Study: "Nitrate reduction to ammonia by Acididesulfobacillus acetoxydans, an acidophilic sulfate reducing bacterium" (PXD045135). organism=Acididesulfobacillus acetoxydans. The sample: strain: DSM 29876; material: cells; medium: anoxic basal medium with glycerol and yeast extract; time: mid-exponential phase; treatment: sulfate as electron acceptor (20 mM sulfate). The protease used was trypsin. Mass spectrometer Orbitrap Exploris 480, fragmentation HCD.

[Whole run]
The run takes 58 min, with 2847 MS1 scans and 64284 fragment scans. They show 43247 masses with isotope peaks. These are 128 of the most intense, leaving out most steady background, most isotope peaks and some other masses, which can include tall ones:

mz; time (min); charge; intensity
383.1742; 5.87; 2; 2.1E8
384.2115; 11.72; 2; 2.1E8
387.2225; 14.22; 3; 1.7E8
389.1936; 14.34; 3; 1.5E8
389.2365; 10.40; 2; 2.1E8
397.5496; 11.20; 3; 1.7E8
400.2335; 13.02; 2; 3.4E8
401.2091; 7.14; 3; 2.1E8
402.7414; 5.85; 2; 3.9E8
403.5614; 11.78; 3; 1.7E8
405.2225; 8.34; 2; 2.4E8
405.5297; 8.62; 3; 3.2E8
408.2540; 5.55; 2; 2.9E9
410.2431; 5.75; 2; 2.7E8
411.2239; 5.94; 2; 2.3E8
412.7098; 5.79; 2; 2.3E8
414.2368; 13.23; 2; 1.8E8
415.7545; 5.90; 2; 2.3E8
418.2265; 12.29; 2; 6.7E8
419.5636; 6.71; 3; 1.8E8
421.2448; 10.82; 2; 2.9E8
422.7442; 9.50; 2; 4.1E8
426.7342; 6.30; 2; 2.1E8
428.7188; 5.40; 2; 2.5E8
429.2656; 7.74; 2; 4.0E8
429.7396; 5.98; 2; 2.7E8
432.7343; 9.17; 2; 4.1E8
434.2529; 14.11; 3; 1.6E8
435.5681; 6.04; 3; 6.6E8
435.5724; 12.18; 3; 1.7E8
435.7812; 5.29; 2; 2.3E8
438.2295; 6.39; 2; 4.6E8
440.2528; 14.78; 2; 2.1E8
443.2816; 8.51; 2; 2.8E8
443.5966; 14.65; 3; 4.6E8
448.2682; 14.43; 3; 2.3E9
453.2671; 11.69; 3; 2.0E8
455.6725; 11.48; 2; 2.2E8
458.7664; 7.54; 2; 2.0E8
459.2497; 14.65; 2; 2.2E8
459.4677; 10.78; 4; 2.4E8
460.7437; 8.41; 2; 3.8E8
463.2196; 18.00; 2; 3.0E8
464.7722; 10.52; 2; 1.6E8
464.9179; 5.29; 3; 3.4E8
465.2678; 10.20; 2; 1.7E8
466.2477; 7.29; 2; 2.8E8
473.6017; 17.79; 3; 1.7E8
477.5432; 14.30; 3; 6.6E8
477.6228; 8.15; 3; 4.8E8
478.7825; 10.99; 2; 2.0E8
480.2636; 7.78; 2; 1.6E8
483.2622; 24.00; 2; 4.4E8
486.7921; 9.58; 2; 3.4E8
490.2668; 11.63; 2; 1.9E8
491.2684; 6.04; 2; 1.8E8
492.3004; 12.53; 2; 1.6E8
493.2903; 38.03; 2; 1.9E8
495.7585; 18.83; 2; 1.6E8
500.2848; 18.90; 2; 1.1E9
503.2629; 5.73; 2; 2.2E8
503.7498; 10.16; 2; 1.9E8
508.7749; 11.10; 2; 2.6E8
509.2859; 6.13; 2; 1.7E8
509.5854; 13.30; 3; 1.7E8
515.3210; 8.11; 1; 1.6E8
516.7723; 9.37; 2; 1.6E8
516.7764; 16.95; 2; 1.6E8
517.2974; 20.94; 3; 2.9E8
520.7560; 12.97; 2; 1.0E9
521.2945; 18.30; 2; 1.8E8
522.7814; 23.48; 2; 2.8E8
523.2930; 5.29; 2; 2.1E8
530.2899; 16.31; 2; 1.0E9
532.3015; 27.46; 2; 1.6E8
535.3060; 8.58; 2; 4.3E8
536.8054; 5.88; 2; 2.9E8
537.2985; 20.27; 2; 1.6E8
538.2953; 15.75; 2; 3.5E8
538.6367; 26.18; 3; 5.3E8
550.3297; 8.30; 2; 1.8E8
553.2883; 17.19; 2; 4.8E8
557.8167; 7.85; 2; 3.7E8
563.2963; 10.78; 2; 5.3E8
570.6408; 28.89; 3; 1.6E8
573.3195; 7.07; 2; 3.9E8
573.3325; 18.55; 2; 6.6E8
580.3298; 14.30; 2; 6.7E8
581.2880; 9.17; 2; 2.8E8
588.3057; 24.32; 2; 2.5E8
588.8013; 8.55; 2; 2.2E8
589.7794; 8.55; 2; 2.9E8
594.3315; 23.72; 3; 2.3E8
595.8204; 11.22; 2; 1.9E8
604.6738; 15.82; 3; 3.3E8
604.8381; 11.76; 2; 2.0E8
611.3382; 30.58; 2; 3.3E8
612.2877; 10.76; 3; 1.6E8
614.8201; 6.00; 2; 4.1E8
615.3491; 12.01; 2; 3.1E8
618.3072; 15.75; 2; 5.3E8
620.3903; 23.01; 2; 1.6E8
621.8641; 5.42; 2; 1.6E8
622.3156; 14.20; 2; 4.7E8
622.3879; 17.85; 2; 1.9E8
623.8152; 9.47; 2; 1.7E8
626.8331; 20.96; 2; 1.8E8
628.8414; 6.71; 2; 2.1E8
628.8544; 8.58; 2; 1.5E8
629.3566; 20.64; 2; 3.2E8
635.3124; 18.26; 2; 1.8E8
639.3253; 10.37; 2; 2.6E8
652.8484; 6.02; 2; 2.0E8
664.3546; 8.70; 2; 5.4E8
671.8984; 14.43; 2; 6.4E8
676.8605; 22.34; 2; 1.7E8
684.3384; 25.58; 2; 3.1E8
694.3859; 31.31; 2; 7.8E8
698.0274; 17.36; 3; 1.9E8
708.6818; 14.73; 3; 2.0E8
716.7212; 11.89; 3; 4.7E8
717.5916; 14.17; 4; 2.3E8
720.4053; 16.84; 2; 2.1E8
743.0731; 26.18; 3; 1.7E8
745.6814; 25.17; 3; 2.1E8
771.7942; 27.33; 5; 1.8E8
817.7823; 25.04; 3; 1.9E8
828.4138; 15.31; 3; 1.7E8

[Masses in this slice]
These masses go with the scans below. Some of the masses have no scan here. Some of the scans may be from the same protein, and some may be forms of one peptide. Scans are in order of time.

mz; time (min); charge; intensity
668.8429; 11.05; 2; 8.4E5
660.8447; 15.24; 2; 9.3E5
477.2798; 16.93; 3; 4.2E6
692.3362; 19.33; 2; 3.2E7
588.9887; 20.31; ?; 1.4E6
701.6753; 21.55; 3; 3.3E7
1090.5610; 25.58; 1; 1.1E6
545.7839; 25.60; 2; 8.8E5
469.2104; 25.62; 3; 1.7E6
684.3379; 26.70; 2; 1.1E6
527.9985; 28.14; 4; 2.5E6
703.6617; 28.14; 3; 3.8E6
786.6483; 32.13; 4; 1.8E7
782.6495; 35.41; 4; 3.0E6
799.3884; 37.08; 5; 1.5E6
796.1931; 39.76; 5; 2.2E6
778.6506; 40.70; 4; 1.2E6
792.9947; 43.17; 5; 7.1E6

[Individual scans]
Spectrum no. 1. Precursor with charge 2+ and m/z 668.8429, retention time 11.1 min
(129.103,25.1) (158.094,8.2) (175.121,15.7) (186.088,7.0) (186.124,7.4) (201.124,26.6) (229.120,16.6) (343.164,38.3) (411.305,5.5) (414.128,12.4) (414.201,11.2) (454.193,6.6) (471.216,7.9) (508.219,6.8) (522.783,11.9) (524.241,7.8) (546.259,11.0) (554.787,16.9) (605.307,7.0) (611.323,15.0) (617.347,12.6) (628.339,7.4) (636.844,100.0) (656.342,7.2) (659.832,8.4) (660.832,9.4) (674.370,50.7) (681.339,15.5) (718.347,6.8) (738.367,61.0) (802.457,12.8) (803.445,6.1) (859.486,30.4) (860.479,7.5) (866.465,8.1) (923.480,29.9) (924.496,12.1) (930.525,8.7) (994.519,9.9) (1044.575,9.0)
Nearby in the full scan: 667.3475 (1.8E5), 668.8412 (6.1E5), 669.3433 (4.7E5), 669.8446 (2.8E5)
Proposed peptide: DLNAGKGPVYM[+15.9949]R [95%] or DLNAGKGP[+15.9949]VYMR [5%]
The peaks do not settle the modification site.
Peak labels for the first candidate:
m/z 636.84: precursor-CH4SO++
m/z 738.37: y6
m/z 674.37: y6-CH4SO
m/z 343.16: b3
m/z 859.49: y8-CH4SO
m/z 923.48: y8
m/z 201.12: a2
m/z 554.79: y10++
m/z 229.12: b2
m/z 175.12: y1
m/z 681.34: y5
m/z 611.32: y11++
m/z 617.35: y5-CH4SO
m/z 522.78: y10-CH4SO++
m/z 414.20: b4
m/z 994.52: y9
m/z 930.53: y9-CH4SO
m/z 659.83: precursor-H2O++
m/z 158.09: y1-NH3
m/z 866.47: y7
m/z 471.22: b5
m/z 186.12: internal-GK
m/z 656.34: b7
m/z 186.09: internal-NA
m/z 454.19: b5-NH3

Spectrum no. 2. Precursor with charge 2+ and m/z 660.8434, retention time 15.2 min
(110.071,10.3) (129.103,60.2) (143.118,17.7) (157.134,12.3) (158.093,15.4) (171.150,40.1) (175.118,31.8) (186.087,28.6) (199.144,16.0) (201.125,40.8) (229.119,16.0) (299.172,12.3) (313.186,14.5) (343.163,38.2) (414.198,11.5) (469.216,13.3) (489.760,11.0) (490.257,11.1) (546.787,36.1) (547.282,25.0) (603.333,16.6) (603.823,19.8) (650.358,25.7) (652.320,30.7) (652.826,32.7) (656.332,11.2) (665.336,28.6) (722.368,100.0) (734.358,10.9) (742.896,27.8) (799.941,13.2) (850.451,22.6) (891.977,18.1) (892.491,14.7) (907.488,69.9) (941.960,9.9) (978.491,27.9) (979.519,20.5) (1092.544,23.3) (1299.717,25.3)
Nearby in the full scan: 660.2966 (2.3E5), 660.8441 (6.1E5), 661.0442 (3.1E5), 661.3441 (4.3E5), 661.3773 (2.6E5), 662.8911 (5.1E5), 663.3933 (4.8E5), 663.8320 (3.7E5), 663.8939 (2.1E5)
Relative to scan 1, this peptide measures about 16.00 Da lighter. Shared peaks include that scan's b2, b3, b4, b7 and y1. Moved by the same mass, divided by the ion's charge: that scan's y5 to 665.34, y6 to 722.37, y7 to 850.45, y8 to 907.49, y10++ to 546.79.
Proposed peptide: DLNAGKGPVYMR [99%]
Peak labels:
m/z 722.37: y6
m/z 907.49: y8
m/z 201.13: a2
m/z 343.16: b3
m/z 546.79: y10++
m/z 652.83: precursor-NH3++ isotope
m/z 175.12: y1
m/z 652.32: precursor-NH3++
m/z 186.09: internal-NA
m/z 665.34: y5
m/z 1092.54: y10
m/z 850.45: y7
m/z 603.33: y11++
m/z 229.12: b2
m/z 158.09: y1-NH3
m/z 469.22: y3
m/z 299.17: internal-LNA
m/z 414.20: b4
m/z 656.33: b7
m/z 490.26: y9++ isotope
m/z 489.76: y9++

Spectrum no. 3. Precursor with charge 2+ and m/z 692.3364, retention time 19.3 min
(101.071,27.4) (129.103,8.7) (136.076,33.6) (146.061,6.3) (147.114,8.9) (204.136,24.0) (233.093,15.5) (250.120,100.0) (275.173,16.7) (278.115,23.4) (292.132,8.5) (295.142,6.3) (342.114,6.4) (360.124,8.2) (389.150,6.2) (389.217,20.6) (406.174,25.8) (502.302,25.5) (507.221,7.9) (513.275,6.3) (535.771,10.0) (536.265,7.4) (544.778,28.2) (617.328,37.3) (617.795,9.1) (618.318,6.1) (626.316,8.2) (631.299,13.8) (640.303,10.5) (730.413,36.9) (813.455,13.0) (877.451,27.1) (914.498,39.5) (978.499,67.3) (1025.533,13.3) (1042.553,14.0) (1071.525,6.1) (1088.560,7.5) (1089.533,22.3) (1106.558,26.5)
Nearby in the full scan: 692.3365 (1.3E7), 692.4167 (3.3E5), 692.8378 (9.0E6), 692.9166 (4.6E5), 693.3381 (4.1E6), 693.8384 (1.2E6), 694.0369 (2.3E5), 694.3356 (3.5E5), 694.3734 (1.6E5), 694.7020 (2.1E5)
Proposed peptide: NYQTM[+15.9949]LDLNAGK [99%]
Peak labels:
m/z 250.12: a2
m/z 978.50: y9
m/z 914.50: y9-CH4SO
m/z 617.33: y6
m/z 730.41: y7
m/z 136.08: imm Y
m/z 544.78: y10-H2O++
m/z 101.07: imm Q
m/z 877.45: y8
m/z 1106.56: y10
m/z 406.17: b3
m/z 502.30: y5
m/z 204.14: y2
m/z 278.12: b2
m/z 1089.53: y10-NH3
m/z 389.22: y4
m/z 275.17: y3
m/z 1042.55: y10-CH4SO
m/z 813.46: y8-CH4SO
m/z 147.11: y1
m/z 129.10: y1-H2O
m/z 292.13: internal-YQ
m/z 507.22: b4
m/z 389.15: b3-NH3

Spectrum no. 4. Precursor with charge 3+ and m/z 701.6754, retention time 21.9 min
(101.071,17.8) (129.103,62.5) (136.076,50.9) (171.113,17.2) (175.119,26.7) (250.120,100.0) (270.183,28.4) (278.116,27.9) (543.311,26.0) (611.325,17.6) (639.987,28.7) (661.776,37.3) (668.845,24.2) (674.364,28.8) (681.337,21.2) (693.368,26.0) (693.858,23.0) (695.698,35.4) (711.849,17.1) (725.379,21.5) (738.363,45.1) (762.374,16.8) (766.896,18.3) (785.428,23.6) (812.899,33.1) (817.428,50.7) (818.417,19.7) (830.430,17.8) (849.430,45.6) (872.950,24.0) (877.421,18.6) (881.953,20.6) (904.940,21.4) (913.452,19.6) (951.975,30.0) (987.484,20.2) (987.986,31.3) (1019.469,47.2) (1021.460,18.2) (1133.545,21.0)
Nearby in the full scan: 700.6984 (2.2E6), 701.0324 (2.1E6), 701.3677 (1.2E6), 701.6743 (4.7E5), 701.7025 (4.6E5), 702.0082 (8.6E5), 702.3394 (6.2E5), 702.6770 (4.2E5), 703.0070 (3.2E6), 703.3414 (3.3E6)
Against scan 1, the neutral mass is about 766.33 Da heavier. Recurring here: scan 1's y1, y5, y6 and y11++.
Proposed peptide: NYQTM[+15.9949]LDLNAGKGPVYM[+15.9949]R [90%]
Peak labels:
m/z 250.12: a2
m/z 136.08: imm Y
m/z 817.43: y15-CH4SO++
m/z 849.43: y15++
m/z 738.36: y6
m/z 674.36: y6-CH4SO
m/z 278.12: b2
m/z 175.12: y1
m/z 668.85: y12++
m/z 725.38: y13++
m/z 904.94: y16-NH3++
m/z 681.34: y5
m/z 913.45: y16++
m/z 101.07: imm Q
m/z 611.33: y11++
m/z 711.85: b13++

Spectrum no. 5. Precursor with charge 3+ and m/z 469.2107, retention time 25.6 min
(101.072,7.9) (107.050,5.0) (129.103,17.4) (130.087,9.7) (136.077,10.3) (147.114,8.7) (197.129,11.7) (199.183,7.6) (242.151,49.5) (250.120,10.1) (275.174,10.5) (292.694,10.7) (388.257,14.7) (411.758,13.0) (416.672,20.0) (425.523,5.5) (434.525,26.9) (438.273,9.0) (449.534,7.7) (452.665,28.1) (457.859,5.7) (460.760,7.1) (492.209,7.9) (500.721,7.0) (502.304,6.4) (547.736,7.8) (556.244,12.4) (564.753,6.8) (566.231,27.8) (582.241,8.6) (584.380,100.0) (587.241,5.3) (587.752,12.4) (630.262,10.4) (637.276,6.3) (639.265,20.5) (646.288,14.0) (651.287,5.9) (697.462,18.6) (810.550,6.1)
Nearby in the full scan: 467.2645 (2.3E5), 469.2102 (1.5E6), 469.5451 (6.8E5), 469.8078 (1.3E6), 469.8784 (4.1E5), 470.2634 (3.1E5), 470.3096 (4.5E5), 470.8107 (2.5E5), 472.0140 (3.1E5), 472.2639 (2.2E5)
Compared with scan 3, the neutral mass is about 21.95 Da heavier. The peaks in common include that scan's y1, y3 and y5.
Proposed peptide: NYQTMLDLNAGK, carrying a calcium ion in place of two protons (+37.947 Da) at an undetermined site [90%]
Peak labels:
m/z 129.10: y1-H2O
m/z 646.29: y11++
m/z 556.24: y10-NH3++
m/z 275.17: y3
m/z 136.08: imm Y
m/z 250.12: a2
m/z 130.09: y1-NH3
m/z 147.11: y1
m/z 101.07: imm Q
m/z 492.21: y9-NH3++
m/z 500.72: y9++
m/z 564.75: y10++
m/z 502.30: y5
m/z 637.28: y11-H2O++

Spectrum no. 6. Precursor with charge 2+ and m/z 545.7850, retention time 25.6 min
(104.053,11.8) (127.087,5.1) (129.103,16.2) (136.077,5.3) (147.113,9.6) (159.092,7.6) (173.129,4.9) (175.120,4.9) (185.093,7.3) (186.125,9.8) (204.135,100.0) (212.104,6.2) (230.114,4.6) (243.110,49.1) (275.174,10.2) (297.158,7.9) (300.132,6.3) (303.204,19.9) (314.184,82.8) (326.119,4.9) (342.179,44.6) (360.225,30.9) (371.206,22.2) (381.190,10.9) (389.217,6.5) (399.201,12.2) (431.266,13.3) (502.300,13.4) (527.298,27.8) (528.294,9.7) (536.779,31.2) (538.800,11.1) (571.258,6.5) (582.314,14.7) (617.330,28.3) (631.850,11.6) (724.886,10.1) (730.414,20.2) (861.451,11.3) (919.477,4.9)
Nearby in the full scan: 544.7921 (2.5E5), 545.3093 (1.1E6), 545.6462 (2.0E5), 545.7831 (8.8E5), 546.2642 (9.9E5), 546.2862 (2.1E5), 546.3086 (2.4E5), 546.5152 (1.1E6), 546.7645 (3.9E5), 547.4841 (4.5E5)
Compared with scan 3, this peptide measures about 293.10 Da lighter. Shared peaks include that scan's y1, y2, y3, y4, y5, y6 and y7.
Proposed peptide: QTMLDLNAGK [99%]
Peak labels:
m/z 204.14: y2
m/z 243.11: internal-NAG
m/z 536.78: precursor-H2O++
m/z 617.33: y6
m/z 371.21: y4-H2O
m/z 730.41: y7
m/z 129.10: y1-H2O
m/z 502.30: y5
m/z 104.05: imm M
m/z 861.45: y8
m/z 275.17: y3
m/z 186.13: y2-H2O
m/z 147.11: y1
m/z 389.22: y4
m/z 571.26: b5-H2O
m/z 212.10: b2-H2O
m/z 230.11: b2

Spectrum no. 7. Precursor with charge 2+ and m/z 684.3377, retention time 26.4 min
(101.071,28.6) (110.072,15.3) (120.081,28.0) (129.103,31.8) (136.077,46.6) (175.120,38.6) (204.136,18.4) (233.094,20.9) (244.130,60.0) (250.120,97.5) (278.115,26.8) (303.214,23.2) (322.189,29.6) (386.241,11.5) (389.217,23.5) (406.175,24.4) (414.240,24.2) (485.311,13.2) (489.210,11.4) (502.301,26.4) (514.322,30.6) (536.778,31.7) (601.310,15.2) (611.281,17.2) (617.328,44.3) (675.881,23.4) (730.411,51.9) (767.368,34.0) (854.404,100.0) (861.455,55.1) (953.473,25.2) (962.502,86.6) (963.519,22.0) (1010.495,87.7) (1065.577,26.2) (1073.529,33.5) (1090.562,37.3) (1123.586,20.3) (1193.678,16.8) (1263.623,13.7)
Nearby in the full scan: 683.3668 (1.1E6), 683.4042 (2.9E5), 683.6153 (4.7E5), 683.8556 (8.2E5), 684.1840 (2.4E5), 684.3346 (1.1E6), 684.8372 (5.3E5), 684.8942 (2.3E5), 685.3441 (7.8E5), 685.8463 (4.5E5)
Relative to scan 3, the neutral mass is about 16.00 Da lighter. Recurring here: that scan's b2, b3, y2, y4, y5, y6 and y7. Moved by the same mass: scan 3's y8 to 861.46, y9 to 962.50, y10 to 1090.56.
Proposed peptide: NYQTMLDLNAGK [99%]
Peak labels:
m/z 250.12: a2
m/z 962.50: y9
m/z 861.46: y8
m/z 730.41: y7
m/z 136.08: imm Y
m/z 617.33: y6
m/z 1090.56: y10
m/z 1073.53: y10-NH3
m/z 129.10: y1-H2O
m/z 536.78: y10-H2O++
m/z 101.07: imm Q
m/z 278.12: b2
m/z 502.30: y5
m/z 406.18: b3
m/z 389.22: y4
m/z 204.14: y2
m/z 489.21: b4-H2O

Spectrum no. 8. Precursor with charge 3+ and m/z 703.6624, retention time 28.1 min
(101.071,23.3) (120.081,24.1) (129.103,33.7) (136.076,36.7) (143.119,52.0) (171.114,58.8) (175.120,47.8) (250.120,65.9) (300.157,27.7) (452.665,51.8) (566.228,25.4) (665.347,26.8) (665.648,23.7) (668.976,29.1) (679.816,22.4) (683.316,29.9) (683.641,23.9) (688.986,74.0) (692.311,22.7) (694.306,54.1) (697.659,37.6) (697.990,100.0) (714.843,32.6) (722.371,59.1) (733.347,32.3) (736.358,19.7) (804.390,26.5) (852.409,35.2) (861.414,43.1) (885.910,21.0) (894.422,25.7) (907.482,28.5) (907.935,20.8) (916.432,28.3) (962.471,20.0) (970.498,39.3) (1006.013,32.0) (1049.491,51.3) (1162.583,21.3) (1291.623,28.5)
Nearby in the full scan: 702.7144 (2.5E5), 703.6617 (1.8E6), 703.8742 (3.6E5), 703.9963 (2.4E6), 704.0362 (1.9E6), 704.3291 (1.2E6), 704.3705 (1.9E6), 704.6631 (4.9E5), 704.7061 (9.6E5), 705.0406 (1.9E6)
Proposed peptide: NYQTMLDLNAGKGPVYMR + a calcium ion in place of two protons (+37.947 Da) (site open) [40%] or something else [60%]
Peak labels:
m/z 697.99: precursor-NH3+++
m/z 250.12: a2
m/z 722.37: y6
m/z 694.31: b12++
m/z 175.12: y1
m/z 697.66: precursor-H2O+++
m/z 136.08: imm Y
m/z 852.41: y15++
m/z 907.48: y8
m/z 916.43: y16++
m/z 665.35: y5
m/z 665.65: y17+++
m/z 101.07: imm Q
m/z 679.82: y12++
m/z 736.36: y13++

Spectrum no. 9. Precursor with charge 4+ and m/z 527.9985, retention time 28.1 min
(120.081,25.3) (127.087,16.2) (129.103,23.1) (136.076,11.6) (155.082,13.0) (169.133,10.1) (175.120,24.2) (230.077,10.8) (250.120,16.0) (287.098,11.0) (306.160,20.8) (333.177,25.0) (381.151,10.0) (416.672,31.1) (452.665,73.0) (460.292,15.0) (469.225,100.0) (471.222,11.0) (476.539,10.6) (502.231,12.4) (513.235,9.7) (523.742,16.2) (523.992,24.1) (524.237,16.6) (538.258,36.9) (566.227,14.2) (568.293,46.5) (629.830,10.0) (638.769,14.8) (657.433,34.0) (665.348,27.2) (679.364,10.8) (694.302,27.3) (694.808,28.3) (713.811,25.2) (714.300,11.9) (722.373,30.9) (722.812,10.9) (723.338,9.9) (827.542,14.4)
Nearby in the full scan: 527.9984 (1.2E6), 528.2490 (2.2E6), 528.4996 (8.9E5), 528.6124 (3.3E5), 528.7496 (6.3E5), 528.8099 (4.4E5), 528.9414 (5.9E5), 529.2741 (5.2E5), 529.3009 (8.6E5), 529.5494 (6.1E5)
Proposed peptide: NYQTMLDLNAGKGPVYMR + a calcium ion in place of two protons (+37.947 Da) (site open) [40%] or something else [60%]
Peak labels:
m/z 469.23: y3
m/z 568.29: y4
m/z 722.37: y6
m/z 694.81: b12++ isotope
m/z 694.30: b12++
m/z 665.35: y5
m/z 713.81: b13-H2O++
m/z 333.18: y5++
m/z 175.12: y1
m/z 523.99: precursor-NH3++++ isotope
m/z 306.16: y2
m/z 127.09: internal-GP-CO
m/z 523.74: precursor-NH3++++
m/z 250.12: a2
m/z 155.08: internal-GP
m/z 714.30: b13-NH3++
m/z 136.08: imm Y
m/z 722.81: b13++

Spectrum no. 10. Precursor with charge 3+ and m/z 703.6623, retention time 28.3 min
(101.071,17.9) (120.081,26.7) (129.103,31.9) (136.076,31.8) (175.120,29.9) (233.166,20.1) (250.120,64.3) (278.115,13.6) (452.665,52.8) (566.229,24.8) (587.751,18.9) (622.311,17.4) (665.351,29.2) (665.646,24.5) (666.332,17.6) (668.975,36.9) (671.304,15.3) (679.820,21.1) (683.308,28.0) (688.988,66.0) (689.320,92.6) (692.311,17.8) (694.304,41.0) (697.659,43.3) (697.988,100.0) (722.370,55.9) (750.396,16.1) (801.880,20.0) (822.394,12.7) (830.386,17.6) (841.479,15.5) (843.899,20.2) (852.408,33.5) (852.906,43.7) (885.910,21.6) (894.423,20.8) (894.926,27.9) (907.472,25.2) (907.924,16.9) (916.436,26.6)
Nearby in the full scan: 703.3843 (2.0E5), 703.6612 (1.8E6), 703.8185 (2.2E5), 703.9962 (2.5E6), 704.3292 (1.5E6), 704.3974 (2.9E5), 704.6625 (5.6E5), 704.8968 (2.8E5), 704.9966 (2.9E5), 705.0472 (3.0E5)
Proposed peptide: NYQTMLDLNAGKGPVYMR plus a calcium ion in place of two protons (+37.947 Da), site not determined [40%] or something else [60%]
Peak labels:
m/z 697.99: precursor-NH3+++
m/z 250.12: a2
m/z 722.37: y6
m/z 852.91: y15++ isotope
m/z 697.66: precursor-H2O+++
m/z 694.30: b12++
m/z 852.41: y15++
m/z 136.08: imm Y
m/z 175.12: y1
m/z 665.35: y5
m/z 916.44: y16++
m/z 665.65: y17+++
m/z 679.82: y12++
m/z 843.90: y15-NH3++
m/z 801.88: y14++
m/z 101.07: imm Q
m/z 907.92: y16-NH3++
m/z 671.30: y12-NH3++
m/z 278.12: b2

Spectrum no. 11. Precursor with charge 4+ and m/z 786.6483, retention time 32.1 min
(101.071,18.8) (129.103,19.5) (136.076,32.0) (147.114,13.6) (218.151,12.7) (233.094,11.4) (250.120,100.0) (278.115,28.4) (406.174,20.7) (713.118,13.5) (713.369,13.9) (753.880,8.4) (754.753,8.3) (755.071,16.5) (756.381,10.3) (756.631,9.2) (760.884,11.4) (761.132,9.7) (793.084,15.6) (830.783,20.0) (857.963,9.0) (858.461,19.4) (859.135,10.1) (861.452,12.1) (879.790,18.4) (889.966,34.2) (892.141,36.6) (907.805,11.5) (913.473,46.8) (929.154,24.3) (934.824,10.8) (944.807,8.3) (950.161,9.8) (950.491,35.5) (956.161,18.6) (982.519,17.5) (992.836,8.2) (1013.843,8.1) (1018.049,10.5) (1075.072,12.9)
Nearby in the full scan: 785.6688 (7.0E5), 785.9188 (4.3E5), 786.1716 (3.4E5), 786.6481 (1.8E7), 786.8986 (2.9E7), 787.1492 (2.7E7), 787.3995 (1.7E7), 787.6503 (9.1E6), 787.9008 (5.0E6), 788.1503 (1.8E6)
Against scan 3, this peptide measures about 1759.91 Da heavier. The peaks in common include scan 3's b2, b3 and y1.
Proposed peptide: NYQTM[+15.9949]LDLNAGKGPVYM[+15.9949]RTEEAIANLAK [90%]
Peak labels:
m/z 250.12: a2
m/z 913.47: y25+++
m/z 889.97: y16++
m/z 136.08: imm Y
m/z 278.12: b2
m/z 406.17: b3
m/z 830.78: y23+++
m/z 129.10: y1-H2O
m/z 101.07: imm Q
m/z 956.16: y26+++
m/z 879.79: y24+++
m/z 982.52: y18++
m/z 793.08: y22+++
m/z 147.11: y1
m/z 1075.07: y20++
m/z 218.15: y2
m/z 861.45: y15++
m/z 1018.05: y19++
m/z 857.96: y16-CH4SO++

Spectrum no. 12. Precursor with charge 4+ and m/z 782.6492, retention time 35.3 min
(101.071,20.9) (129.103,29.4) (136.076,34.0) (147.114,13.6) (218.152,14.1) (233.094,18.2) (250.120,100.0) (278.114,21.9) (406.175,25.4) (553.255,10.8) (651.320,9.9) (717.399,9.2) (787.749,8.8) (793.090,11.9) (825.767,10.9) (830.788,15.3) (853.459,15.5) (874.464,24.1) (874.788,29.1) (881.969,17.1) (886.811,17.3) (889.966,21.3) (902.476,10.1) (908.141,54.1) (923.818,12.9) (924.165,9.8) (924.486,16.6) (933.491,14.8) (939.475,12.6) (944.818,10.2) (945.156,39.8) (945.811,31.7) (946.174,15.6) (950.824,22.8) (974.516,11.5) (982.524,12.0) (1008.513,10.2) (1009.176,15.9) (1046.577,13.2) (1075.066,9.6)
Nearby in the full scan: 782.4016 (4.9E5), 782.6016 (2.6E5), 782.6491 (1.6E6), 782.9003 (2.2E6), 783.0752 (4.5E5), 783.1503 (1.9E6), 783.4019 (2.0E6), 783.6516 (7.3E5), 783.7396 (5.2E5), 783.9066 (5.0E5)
Relative to scan 11, the neutral mass is about 16.00 Da lighter. Shared peaks include that scan's b2, b3, y1, y2, y16++, y18++, y20++ and y22+++. Shifted by that mass, divided by the ion's charge: that scan's y24+++ to 874.46, y25+++ to 908.14, y26+++ to 950.82.
Proposed peptide: NYQTMLDLNAGKGPVYM[+15.9949]RTEEAIANLAK [65%] or NYQTM[+15.9949]LDLNAGKGPVYMRTEEAIANLAK [25%]
The peaks do not settle the modification site.
Peak labels for the first candidate:
m/z 250.12: a2
m/z 908.14: y25+++
m/z 136.08: imm Y
m/z 129.10: y1-H2O
m/z 406.18: b3
m/z 874.46: y24+++
m/z 950.82: y26+++
m/z 278.11: b2
m/z 889.97: y16++
m/z 101.07: imm Q
m/z 218.15: y2
m/z 147.11: y1
m/z 982.52: y18++
m/z 793.09: y22+++
m/z 1075.07: y20++

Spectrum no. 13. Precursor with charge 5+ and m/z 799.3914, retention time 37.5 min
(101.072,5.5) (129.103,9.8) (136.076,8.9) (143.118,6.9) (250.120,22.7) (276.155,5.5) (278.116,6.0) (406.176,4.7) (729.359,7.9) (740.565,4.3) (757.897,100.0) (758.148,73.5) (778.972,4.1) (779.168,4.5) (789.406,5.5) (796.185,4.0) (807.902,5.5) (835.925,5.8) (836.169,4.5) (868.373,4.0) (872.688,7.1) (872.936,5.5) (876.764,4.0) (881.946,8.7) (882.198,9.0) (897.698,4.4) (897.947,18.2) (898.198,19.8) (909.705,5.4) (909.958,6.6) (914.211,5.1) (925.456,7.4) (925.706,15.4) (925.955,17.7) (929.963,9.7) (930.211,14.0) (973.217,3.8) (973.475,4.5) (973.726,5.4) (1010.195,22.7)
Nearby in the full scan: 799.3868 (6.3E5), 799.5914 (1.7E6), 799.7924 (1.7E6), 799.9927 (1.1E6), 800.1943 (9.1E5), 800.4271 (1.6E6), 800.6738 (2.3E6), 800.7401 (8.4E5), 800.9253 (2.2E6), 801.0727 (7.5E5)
Proposed peptide: NYQTM[+15.9949]LDLNAGKGPVYM[+15.9949]RTEEAIANLAKQYEGDEK [60%] or something else [40%]
Peak labels:
m/z 250.12: a2
m/z 129.10: y1-H2O
m/z 136.08: imm Y
m/z 729.36: b19+++
m/z 278.12: b2
m/z 276.16: y2
m/z 101.07: imm Q
m/z 406.18: b3
m/z 868.37: y7
m/z 876.76: b23+++

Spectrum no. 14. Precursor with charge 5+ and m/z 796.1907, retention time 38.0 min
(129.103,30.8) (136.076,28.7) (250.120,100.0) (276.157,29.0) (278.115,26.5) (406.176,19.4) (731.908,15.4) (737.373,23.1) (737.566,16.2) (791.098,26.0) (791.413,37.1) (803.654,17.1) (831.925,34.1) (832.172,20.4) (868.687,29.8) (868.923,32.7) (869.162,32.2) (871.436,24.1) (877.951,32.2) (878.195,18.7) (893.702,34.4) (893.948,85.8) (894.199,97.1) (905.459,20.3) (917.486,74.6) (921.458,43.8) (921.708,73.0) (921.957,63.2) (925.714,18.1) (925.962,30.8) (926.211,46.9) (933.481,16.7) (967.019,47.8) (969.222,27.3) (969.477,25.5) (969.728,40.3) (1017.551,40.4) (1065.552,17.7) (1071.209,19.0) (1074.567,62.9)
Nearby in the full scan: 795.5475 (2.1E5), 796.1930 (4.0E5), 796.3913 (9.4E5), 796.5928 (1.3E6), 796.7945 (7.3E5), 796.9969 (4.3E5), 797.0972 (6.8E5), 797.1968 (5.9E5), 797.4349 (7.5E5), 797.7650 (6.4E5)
Proposed peptide: NYQTM[+15.9949]LDLNAGKGPVYMRTEEAIANLAKQYEGDEK [30%] or NYQTMLDLNAGKGPVYM[+15.9949]RTEEAIANLAKQYEGDEK [25%] or something else [45%]
The peaks do not settle the modification site.
Peak labels for the first candidate:
m/z 250.12: a2
m/z 129.10: y1-H2O
m/z 276.16: y2
m/z 136.08: imm Y
m/z 278.12: b2
m/z 871.44: b23+++
m/z 406.18: b3

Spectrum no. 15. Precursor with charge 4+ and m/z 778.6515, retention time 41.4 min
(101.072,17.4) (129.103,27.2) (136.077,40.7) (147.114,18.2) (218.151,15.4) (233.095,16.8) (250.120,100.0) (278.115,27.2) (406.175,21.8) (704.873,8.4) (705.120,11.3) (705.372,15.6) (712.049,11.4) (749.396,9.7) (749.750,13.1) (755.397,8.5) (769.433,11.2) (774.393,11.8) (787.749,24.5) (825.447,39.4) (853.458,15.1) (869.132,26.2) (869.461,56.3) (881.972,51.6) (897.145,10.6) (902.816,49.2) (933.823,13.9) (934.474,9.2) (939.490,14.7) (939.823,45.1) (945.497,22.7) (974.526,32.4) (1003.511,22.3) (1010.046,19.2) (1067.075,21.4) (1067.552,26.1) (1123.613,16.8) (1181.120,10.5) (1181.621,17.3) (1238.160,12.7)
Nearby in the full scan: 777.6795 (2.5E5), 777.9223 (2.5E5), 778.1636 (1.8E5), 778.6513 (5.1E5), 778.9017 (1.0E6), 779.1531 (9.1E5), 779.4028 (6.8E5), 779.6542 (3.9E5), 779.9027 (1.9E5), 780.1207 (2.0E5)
Compared with scan 11, this peptide measures about 31.99 Da lighter. Recurring here: scan 11's b2, b3, y1 and y2. Moved by the same mass, divided by the ion's charge: scan 11's y24+++ to 869.13, y25+++ to 902.82, y26+++ to 945.50.
Proposed peptide: NYQTMLDLNAGKGPVYMRTEEAIANLAK [99%]
Peak labels:
m/z 250.12: a2
m/z 869.46: y24+++ isotope
m/z 881.97: y16++
m/z 902.82: y25+++
m/z 136.08: imm Y
m/z 825.45: y23+++
m/z 974.53: y18++
m/z 129.10: y1-H2O
m/z 278.12: b2
m/z 869.13: y24+++
m/z 787.75: y22+++
m/z 945.50: y26+++
m/z 406.18: b3
m/z 1067.08: y20++
m/z 1010.05: y19++
m/z 147.11: y1
m/z 101.07: imm Q
m/z 1181.62: y22++ isotope
m/z 1123.61: y21++
m/z 233.10: internal-TM
m/z 218.15: y2
m/z 853.46: y15++
m/z 774.39: precursor-NH3++++
m/z 1181.12: y22++
m/z 755.40: y13++

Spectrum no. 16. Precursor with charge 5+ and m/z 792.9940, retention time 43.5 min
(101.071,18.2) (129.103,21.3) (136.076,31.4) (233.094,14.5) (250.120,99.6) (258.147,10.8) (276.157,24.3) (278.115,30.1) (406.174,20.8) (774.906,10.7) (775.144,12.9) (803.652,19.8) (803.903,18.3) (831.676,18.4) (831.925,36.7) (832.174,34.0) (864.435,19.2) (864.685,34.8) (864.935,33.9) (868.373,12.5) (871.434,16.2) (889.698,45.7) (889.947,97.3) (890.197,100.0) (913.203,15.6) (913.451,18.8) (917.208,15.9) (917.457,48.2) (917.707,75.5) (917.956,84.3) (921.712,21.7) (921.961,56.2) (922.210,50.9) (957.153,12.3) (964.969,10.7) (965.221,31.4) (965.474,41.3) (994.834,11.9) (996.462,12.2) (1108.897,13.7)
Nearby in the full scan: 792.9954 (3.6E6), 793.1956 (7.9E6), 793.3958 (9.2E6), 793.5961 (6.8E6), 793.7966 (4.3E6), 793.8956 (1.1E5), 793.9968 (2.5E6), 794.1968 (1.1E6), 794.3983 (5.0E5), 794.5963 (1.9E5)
Against scan 15, the neutral mass is about 849.36 Da heavier. The peaks in common include scan 15's b2 and b3. Moved by the same mass: scan 15's y1 to 996.46 (y8 here).
Proposed peptide: NYQTMLDLNAGKGPVYMRTEEAIANLAKQYEGDEK [60%] or something else [40%]
Peak labels:
m/z 250.12: a2
m/z 965.47: b26+++
m/z 136.08: imm Y
m/z 278.12: b2
m/z 276.16: y2
m/z 129.10: y1-H2O
m/z 406.17: b3
m/z 101.07: imm Q
m/z 871.43: y23+++
m/z 868.37: y7
m/z 996.46: y8
m/z 994.83: y27+++
m/z 258.15: y2-H2O

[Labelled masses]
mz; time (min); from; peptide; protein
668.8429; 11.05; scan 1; DLNAGKGPVYM[+15.9949]R (site uncertain); Adenylyl-sulfate reductase (A0A8S0XAH9)
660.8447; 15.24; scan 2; DLNAGKGPVYMR; Adenylyl-sulfate reductase (A0A8S0XAH9)
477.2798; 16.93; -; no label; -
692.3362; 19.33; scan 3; NYQTM[+15.9949]LDLNAGK; Adenylyl-sulfate reductase (A0A8S0XAH9)
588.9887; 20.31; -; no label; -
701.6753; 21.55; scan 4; NYQTM[+15.9949]LDLNAGKGPVYM[+15.9949]R; Adenylyl-sulfate reductase (A0A8S0XAH9)
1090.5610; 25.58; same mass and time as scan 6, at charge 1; QTMLDLNAGK; Adenylyl-sulfate reductase (A0A8S0XAH9)
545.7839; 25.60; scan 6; QTMLDLNAGK; Adenylyl-sulfate reductase (A0A8S0XAH9)
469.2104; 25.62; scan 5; NYQTMLDLNAGK + a calcium ion in place of two protons (+37.947 Da) (site open); Adenylyl-sulfate reductase (A0A8S0XAH9)
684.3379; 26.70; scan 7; NYQTMLDLNAGK; Adenylyl-sulfate reductase (A0A8S0XAH9)
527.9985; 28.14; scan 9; NYQTMLDLNAGKGPVYMR and a calcium ion in place of two protons (+37.947 Da), position not fixed by the fragments (only a guess); Adenylyl-sulfate reductase (A0A8S0XAH9), if the peptide is right
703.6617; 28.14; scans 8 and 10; NYQTMLDLNAGKGPVYMR + a calcium ion in place of two protons (+37.947 Da) (site open) (only a guess); Adenylyl-sulfate reductase (A0A8S0XAH9), if the peptide is right
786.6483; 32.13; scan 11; NYQTM[+15.9949]LDLNAGKGPVYM[+15.9949]RTEEAIANLAK; Adenylyl-sulfate reductase (A0A8S0XAH9)
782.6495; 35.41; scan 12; NYQTMLDLNAGKGPVYM[+15.9949]RTEEAIANLAK (site uncertain); Adenylyl-sulfate reductase (A0A8S0XAH9)
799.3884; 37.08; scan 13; NYQTM[+15.9949]LDLNAGKGPVYM[+15.9949]RTEEAIANLAKQYEGDEK (uncertain); Adenylyl-sulfate reductase (A0A8S0XAH9), if the peptide is right
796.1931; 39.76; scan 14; NYQTM[+15.9949]LDLNAGKGPVYMRTEEAIANLAKQYEGDEK (only a guess); Adenylyl-sulfate reductase (A0A8S0XAH9), if the peptide is right
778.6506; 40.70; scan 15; NYQTMLDLNAGKGPVYMRTEEAIANLAK; Adenylyl-sulfate reductase (A0A8S0XAH9)
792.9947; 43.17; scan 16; NYQTMLDLNAGKGPVYMRTEEAIANLAKQYEGDEK (uncertain); Adenylyl-sulfate reductase (A0A8S0XAH9), if the peptide is right

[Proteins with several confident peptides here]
- Scans 1, 2, 3, 4, 5, 6, 7, 11, 12 and 15: 5 peptides of Adenylyl-sulfate reductase (DEACI_0465, A0A8S0XAH9). These scans cover residues 301-328 of its 629 residues. Scans 8, 9, 10, 13, 14 and 16 may belong here too.